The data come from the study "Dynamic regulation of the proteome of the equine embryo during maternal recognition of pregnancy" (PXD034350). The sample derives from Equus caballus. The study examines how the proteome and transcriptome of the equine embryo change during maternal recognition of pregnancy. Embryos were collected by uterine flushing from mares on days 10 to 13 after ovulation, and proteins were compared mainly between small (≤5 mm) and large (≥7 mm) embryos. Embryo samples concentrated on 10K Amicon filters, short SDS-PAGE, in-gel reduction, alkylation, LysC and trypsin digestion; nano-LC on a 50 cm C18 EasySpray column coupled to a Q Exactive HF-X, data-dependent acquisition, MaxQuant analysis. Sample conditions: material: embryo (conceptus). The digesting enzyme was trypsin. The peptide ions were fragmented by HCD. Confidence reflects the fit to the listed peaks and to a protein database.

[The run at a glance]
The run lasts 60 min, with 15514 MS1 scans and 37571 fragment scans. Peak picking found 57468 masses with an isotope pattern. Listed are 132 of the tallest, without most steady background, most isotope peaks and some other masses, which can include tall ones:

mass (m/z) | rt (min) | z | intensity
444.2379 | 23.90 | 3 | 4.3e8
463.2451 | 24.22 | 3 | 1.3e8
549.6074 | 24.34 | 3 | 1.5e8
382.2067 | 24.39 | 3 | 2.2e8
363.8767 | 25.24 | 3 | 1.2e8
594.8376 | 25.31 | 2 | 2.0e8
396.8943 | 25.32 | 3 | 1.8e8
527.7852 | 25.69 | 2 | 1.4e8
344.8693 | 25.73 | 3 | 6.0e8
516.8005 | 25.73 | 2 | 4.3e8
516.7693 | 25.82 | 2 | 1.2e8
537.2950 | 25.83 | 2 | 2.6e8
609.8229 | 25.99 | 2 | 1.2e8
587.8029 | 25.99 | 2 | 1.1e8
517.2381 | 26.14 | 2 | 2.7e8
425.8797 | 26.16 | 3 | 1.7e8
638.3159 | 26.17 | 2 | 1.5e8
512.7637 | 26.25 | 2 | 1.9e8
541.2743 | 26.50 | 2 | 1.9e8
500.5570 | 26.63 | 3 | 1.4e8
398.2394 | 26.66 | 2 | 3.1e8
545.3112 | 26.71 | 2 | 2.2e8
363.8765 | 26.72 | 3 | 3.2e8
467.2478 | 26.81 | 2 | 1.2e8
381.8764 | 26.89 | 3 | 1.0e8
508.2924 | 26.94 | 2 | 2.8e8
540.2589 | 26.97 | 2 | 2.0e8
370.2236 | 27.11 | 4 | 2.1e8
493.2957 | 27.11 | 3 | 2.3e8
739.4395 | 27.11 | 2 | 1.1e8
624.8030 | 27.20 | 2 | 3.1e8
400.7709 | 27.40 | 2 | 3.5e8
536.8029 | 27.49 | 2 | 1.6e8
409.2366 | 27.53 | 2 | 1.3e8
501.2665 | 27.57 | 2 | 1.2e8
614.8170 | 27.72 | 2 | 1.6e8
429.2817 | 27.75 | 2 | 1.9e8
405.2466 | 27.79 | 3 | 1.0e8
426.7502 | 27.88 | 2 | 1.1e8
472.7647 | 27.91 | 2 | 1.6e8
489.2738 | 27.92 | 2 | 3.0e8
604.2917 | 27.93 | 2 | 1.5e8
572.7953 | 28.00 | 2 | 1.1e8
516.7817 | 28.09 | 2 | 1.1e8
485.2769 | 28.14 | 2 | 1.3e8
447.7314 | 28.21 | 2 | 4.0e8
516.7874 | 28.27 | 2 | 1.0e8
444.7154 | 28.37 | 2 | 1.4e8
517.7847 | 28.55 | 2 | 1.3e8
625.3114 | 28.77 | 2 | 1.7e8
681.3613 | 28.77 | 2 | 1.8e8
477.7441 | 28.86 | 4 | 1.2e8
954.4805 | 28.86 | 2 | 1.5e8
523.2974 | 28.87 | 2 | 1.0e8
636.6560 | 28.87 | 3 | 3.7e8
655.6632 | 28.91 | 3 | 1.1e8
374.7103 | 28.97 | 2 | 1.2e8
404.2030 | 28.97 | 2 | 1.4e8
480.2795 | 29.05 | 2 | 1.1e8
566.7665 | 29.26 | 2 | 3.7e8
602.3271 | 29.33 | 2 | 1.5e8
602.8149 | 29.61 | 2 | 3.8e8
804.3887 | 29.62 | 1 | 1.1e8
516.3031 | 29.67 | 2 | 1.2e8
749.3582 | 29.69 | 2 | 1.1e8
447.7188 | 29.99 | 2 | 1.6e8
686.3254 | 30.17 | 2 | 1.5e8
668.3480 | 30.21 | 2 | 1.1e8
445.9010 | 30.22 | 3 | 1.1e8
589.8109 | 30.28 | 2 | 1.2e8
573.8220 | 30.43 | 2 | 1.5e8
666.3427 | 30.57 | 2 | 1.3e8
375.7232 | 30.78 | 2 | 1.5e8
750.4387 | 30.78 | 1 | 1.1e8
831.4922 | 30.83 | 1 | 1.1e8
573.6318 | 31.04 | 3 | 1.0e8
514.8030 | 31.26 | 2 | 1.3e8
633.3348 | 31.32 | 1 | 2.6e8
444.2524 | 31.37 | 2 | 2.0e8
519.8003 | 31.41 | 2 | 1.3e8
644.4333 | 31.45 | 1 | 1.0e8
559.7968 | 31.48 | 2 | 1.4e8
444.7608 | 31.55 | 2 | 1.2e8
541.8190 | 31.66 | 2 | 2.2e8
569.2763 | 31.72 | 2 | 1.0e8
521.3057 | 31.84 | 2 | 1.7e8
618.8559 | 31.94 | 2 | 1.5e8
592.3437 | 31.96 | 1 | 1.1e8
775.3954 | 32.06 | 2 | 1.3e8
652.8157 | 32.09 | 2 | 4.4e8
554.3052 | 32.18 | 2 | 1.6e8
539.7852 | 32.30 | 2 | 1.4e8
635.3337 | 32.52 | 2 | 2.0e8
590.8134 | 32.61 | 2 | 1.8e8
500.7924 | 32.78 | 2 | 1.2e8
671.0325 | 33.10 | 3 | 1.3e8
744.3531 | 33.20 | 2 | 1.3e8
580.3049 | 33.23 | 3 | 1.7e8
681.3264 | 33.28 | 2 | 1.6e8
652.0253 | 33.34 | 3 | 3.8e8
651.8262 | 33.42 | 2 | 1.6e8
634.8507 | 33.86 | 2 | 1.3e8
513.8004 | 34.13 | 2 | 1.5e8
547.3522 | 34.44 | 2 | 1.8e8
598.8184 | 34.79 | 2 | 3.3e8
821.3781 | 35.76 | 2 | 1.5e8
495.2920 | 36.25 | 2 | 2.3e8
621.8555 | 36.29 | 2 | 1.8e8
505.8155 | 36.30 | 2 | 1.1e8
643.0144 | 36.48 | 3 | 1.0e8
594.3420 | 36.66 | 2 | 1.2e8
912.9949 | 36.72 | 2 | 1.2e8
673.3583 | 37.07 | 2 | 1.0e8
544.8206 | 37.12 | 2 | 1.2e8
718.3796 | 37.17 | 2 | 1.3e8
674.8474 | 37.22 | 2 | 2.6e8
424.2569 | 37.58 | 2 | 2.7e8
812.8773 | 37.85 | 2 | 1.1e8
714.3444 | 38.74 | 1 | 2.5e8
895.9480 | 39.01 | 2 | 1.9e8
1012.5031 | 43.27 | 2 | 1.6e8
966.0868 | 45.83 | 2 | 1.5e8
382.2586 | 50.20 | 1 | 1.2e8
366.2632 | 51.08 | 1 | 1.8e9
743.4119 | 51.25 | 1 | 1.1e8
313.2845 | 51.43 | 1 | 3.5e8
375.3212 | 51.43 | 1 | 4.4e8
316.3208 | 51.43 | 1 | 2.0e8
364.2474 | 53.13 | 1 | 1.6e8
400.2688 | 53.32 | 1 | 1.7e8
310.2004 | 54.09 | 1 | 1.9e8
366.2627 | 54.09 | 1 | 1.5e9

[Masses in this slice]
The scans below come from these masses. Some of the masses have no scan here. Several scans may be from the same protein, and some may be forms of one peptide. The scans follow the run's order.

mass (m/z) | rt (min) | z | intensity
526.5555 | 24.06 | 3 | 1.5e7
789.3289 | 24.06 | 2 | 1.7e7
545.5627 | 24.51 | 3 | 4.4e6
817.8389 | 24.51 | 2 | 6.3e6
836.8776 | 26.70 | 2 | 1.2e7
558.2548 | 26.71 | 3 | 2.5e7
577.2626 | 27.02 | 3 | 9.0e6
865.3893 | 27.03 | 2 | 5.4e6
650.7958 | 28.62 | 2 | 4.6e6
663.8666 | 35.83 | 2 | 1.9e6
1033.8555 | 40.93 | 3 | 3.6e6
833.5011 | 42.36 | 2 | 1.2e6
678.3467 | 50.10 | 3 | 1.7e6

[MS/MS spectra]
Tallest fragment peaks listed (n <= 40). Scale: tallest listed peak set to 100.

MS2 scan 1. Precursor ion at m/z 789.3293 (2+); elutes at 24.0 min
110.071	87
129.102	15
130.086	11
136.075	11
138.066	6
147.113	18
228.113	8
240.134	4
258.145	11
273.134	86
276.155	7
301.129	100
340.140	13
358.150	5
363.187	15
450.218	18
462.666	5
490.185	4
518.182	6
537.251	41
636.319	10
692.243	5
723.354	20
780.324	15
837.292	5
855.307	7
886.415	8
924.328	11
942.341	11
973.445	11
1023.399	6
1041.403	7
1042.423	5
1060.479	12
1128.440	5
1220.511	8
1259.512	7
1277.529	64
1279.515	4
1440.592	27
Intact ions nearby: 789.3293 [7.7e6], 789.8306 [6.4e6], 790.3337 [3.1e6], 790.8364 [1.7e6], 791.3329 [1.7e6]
Ions assigned:
  301.129 b_2
  110.071 immonium H
  273.134 a_2
  1277.529 y_12
  537.251 y_5
  1440.592 y_13
  723.354 y_7
  450.218 y_4
  147.113 y_1
  363.187 y_3
  129.102 y_1-18
  780.324 parent-18^2
  340.140 b_3-18
  1060.479 y_10
  924.328 b_8-18
  130.086 y_1-17
  136.075 immonium Y
  258.145 y_2-18
  942.341 b_8
  973.445 y_9
  636.319 y_6
  886.415 y_8
  1220.511 y_11
  855.307 b_7
  1041.403 b_9
  276.155 y_2
  1259.512 y_12-18
  1023.399 b_9-18
  518.182 b_4
  462.666 b_8-18^2
  358.150 b_3
  837.292 b_7-18
  692.243 b_6
  1128.440 b_10
  490.185 a_4
Suggested sequence: HYGC[Carbamidomethyl]SSYSVSSSEK - firm

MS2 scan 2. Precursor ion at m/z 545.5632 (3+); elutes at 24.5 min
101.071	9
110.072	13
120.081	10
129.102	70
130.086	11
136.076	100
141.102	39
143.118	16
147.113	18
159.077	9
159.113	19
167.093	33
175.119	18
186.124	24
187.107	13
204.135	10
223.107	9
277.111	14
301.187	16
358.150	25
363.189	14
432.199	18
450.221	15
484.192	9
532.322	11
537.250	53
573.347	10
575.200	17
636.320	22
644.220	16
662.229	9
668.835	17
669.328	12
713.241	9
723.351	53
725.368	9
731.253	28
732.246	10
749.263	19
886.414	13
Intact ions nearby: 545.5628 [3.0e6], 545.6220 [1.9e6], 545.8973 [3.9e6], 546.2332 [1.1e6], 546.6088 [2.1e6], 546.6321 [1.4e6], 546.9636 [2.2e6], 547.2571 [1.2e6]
Ions assigned:
  136.076 immonium Y
  129.102 y_1-18
  537.250 y_5
  723.351 y_7
  167.093 a_1
  731.253 b_6-18
  358.150 b_2
  636.320 y_6
  749.263 b_6
  159.113 SV-28 internal
  147.113 y_1
  575.200 b_4
  644.220 b_5-18
  450.221 y_4
  363.189 y_3
  110.072 immonium H
  187.107 SV internal
  886.414 y_8
  130.086 y_1-17
  662.229 b_5
Suggested sequence: H[Carbamidomethyl]YGC[Carbamidomethyl]SSYSVSSSEK - tentative or [Carbamidomethyl]-HYGC[Carbamidomethyl]SSYSVSSSEK - speculative

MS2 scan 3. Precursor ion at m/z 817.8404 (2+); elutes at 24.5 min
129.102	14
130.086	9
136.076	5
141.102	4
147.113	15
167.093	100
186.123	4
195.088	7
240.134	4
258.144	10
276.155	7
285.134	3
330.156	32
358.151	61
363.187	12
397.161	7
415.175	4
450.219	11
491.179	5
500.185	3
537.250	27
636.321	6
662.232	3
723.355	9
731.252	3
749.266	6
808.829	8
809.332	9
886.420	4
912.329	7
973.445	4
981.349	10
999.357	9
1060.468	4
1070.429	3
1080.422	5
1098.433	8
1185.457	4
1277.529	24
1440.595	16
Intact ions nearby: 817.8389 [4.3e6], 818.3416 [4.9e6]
Against scan 1, the neutral mass is about 57.02 Da heavier. The peaks in common include scan 1's y_5, y_6, y_7, y_8, y_9, y_10, y_12 and y_13. Moved by the same mass: scan 1's b_2 to 358.151, b_3 to 415.175, b_6 to 749.266, b_7 to 912.329, b_8 to 999.357.
Ions assigned:
  167.093 a_1
  358.151 b_2
  330.156 a_2
  537.250 y_5
  1277.529 y_12
  1440.595 y_13
  147.113 y_1
  129.102 y_1-18
  363.187 y_3
  450.219 y_4
  258.144 y_2-18
  981.349 b_8-18
  809.332 parent-17^2
  723.355 y_7
  999.357 b_8
  130.086 y_1-17
  808.829 parent-18^2
  1098.433 b_9
  276.155 y_2
  397.161 b_3-18
  912.329 b_7
  636.321 y_6
  749.266 b_6
  1080.422 b_9-18
  136.076 immonium Y
  491.179 b_8-18^2
  1185.457 b_10
  415.175 b_3
  1060.468 y_10
  886.420 y_8
  973.445 y_9
  731.252 b_6-18
  662.232 b_5
  500.185 b_8^2
  1070.429 a_9
Suggested sequence: H[Carbamidomethyl]YGC[Carbamidomethyl]SSYSVSSSEK - good

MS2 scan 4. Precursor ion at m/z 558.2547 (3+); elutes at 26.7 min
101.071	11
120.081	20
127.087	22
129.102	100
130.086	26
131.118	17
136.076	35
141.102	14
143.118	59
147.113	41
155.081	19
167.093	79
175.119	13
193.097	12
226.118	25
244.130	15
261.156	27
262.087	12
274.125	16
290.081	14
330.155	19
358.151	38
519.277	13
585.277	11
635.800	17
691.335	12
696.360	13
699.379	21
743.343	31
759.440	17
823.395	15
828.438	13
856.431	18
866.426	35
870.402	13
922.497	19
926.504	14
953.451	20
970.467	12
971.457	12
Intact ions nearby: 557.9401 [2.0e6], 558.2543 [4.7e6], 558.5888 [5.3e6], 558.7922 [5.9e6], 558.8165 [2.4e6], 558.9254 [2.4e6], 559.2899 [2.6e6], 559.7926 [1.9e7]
Ions assigned:
  129.102 y_1-18
  147.113 y_1
  866.426 y_7
  136.076 immonium Y
  130.086 y_1-17
  953.451 y_8
  635.800 y_11^2
  274.125 b_2
  244.130 y_2-18
  519.277 y_4
Suggested sequence: IC[Carbamidomethyl]EPGYSPSYKEDK - good

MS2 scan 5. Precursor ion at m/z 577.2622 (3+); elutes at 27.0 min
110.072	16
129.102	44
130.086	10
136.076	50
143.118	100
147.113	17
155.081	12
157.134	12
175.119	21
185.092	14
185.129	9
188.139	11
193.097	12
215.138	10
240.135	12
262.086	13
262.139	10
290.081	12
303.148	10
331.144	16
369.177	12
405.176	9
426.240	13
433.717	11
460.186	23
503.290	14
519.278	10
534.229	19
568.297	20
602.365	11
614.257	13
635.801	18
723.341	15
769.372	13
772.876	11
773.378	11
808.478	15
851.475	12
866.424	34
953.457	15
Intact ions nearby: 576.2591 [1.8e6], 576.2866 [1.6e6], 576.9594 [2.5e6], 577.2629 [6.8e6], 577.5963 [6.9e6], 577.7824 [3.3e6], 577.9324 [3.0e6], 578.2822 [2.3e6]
Compared with scan 4, this peptide measures about 57.02 Da heavier. Recurring here: that scan's y_1, y_4, y_7, y_8 and y_11^2. Shifted by that mass: that scan's b_2 to 331.144.
Ions assigned:
  143.118 a_1
  136.076 immonium Y
  129.102 y_1-18
  866.424 y_7
  460.186 b_3
  635.801 y_11^2
  147.113 y_1
  331.144 b_2
  953.457 y_8
  185.092 SP internal
  262.086 C[Carbamidomethyl]E-28 internal
  769.372 y_6
  614.257 b_5
  155.081 PG internal
  290.081 C[Carbamidomethyl]E internal
  433.717 y_7^2
  130.086 y_1-17
  303.148 a_2
  262.139 y_2
  519.278 y_4
  405.176 PGYS internal
Suggested sequence: [Carbamidomethyl]-IC[Carbamidomethyl]EPGYSPSYKEDK - good

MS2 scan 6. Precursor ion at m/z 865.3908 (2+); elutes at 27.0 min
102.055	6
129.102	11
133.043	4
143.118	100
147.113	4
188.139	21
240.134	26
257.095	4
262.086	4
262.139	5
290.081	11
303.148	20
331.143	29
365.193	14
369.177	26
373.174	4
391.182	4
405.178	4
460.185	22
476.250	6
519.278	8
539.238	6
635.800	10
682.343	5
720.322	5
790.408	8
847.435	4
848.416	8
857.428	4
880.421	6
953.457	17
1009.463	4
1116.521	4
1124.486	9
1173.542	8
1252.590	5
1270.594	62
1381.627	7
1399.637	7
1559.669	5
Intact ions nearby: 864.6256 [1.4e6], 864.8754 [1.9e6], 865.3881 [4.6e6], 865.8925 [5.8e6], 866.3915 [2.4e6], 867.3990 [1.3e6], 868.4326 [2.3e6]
The same neutral mass as scan 5, at another charge and at about the same time. The peaks in common include scan 5's b_2, b_3, y_1, y_2, y_4, y_8 and y_11^2.
Ions assigned:
  143.118 a_1
  1270.594 y_11
  331.143 b_2
  460.185 b_3
  303.148 a_2
  953.457 y_8
  129.102 y_1-18
  290.081 C[Carbamidomethyl]E internal
  635.800 y_11^2
  848.416 y_7-18
  1173.542 y_10
  519.278 y_4
  1399.637 y_12
  1381.627 y_12-18
  476.250 PSYK internal
  102.055 immonium E
  1559.669 y_13
  682.343 y_5
  1252.590 y_11-18
  720.322 PSYKED internal
  262.139 y_2
  147.113 y_1
  262.086 C[Carbamidomethyl]E-28 internal
  373.174 y_3-18
  391.182 y_3
  133.043 immonium C(cam)
  405.178 PGYS internal
  1116.521 y_9
Suggested sequence: [Carbamidomethyl]-IC[Carbamidomethyl]EPGYSPSYKEDK - good

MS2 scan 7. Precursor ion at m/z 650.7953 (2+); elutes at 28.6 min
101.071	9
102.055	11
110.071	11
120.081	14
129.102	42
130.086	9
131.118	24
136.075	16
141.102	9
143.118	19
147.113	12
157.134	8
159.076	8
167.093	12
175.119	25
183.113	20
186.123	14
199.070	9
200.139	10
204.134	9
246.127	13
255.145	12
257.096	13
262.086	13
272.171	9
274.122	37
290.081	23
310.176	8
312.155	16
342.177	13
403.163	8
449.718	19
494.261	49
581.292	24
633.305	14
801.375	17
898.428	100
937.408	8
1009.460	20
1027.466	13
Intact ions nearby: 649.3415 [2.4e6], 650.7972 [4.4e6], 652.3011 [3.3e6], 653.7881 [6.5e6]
Compared with scan 4, the neutral mass is about 372.17 Da lighter. Shared peaks include that scan's b_2 and y_1. Shifted by that mass, divided by the ion's charge: that scan's y_7 to 494.261 (y_4 here), y_8 to 581.292 (y_5 here), y_11^2 to 449.718 (y_8^2 here).
Ions assigned:
  898.428 y_8
  494.261 y_4
  129.102 y_1-18
  274.122 b_2
  581.292 y_5
  290.081 C[Carbamidomethyl]E internal
  1009.460 y_9-18
  449.718 y_8^2
  801.375 y_7
  136.075 immonium Y
  1027.466 y_9
  246.127 a_2
  262.086 C[Carbamidomethyl]E-28 internal
  147.113 y_1
  102.055 immonium E
  130.086 y_1-17
  310.176 y_2
  403.163 b_3
Suggested sequence: IC[Carbamidomethyl]EPGYSPSYK - firm

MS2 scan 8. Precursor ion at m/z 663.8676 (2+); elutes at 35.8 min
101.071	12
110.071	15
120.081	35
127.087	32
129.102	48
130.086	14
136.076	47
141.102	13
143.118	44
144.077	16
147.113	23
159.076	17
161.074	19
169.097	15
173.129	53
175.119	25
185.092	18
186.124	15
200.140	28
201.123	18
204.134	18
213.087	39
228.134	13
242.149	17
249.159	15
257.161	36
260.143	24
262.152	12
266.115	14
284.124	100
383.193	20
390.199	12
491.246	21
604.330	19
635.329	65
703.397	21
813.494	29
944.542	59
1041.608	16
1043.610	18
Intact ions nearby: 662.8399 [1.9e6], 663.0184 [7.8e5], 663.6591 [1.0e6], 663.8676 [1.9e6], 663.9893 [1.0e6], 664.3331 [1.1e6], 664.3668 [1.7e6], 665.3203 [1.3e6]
Ions assigned:
  284.124 b_3
  944.542 y_10
  129.102 y_1-18
  213.087 b_2
  147.113 y_1
  703.397 y_7
  491.246 y_5
  383.193 b_4
  604.330 y_6
  185.092 a_2
  1043.610 y_11
  242.149 GAI internal
  266.115 b_3-18
  130.086 y_1-17
  228.134 AVG internal
  390.199 y_4
Suggested sequence: DPAVGAIVLTGGEK - firm

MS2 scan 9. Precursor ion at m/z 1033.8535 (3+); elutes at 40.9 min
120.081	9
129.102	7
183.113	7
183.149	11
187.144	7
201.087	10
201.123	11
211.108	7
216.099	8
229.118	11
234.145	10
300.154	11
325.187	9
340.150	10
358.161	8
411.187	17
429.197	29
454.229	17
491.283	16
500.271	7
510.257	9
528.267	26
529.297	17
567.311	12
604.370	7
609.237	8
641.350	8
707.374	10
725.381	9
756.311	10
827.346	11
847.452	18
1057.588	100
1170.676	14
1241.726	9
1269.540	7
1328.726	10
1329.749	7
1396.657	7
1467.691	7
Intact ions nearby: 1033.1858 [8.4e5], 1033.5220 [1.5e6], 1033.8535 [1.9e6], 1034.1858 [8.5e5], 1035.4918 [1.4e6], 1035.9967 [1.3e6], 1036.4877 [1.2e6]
Ions assigned: -
Suggested sequence: unidentified

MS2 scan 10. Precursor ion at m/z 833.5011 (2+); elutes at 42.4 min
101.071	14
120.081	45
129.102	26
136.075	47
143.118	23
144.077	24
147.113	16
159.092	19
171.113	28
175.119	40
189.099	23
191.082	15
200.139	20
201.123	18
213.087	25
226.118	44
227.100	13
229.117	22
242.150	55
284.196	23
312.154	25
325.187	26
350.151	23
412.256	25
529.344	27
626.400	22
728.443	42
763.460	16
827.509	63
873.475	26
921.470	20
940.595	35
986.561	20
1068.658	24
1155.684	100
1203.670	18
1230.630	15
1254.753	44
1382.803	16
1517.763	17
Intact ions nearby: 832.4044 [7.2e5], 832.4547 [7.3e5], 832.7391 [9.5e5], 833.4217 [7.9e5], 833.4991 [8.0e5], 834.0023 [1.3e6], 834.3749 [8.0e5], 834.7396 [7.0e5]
Ions assigned:
  1155.684 y_11
  827.509 y_8
  242.150 IQ internal
  1254.753 y_12
  728.443 y_7
  175.119 y_1
  940.595 y_9
  171.113 b_2
  529.344 y_5
  412.256 b_4
  1068.658 y_10
  284.196 b_3
  143.118 a_2
  1382.803 y_13
  101.071 immonium Q
Suggested sequence: AVIQVSQIVAQGLIAR - firm

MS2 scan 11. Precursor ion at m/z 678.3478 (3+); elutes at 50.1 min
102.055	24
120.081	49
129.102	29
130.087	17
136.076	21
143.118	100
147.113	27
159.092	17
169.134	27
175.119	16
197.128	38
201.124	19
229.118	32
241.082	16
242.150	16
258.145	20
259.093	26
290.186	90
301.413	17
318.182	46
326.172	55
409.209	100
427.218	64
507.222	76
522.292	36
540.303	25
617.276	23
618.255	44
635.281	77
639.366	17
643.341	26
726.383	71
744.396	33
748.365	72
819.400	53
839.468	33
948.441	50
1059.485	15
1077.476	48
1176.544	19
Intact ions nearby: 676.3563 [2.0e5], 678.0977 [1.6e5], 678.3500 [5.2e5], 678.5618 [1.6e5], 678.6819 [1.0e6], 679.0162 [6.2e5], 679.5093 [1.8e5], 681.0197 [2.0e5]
Ions assigned:
  143.118 a_1
  290.186 a_2
  635.281 y_5
  507.222 y_4
  748.365 y_6
  726.383 b_6-18
  427.218 PVET internal
  326.172 PVE internal
  819.400 y_7
  948.441 y_8
  120.081 immonium F
  1077.476 y_9
  318.182 b_2
  618.255 y_5-17
  197.128 PV internal
  839.468 b_7-18
  744.396 b_6
  229.118 VE internal
  129.102 y_1-18
  147.113 y_1
  169.134 PV-28 internal
  259.093 EE internal
  643.341 b_5
  540.303 PVETL internal
  102.055 immonium E
  617.276 y_5-18
  258.145 y_2-18
  201.124 VE-28 internal
  1176.544 y_10
  130.087 y_1-17
  639.366 PVETLV internal
  241.082 EE-18 internal
  242.150 IQ internal
  1059.485 y_9-18
Suggested sequence: [Carbamidomethyl]-IFPVETLVEEAIQC[Carbamidomethyl]AEK - fair

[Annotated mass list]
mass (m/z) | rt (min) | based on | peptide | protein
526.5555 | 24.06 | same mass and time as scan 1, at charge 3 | HYGC[Carbamidomethyl]SSYSVSSSEK | CTSB
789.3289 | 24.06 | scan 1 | HYGC[Carbamidomethyl]SSYSVSSSEK | CTSB
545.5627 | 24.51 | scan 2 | H[Carbamidomethyl]YGC[Carbamidomethyl]SSYSVSSSEK (only a guess) | CTSB, if the peptide is right
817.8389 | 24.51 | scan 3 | H[Carbamidomethyl]YGC[Carbamidomethyl]SSYSVSSSEK | CTSB
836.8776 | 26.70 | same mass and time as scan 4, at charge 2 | IC[Carbamidomethyl]EPGYSPSYKEDK | CTSB
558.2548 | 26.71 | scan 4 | IC[Carbamidomethyl]EPGYSPSYKEDK | CTSB
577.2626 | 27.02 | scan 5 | [Carbamidomethyl]-IC[Carbamidomethyl]EPGYSPSYKEDK | CTSB
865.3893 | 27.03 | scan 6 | [Carbamidomethyl]-IC[Carbamidomethyl]EPGYSPSYKEDK | CTSB
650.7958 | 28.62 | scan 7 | IC[Carbamidomethyl]EPGYSPSYK | CTSB
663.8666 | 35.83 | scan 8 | DPAVGAIVLTGGEK | ECHS1
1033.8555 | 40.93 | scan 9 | not assigned | -
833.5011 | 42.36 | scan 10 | AVIQVSQIVAQGLIAR | DCXR
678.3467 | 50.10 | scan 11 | [Carbamidomethyl]-IFPVETLVEEAIQC[Carbamidomethyl]AEK (uncertain) | ECHS1, if the peptide is right

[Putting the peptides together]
- Scans 1, 3, 4, 5, 6 and 7: 3 peptides of Cathepsin B (CTSB, A0A3Q2LB56). These scans cover residues 255-282 of its 384 residues. Scan 2 may belong here too.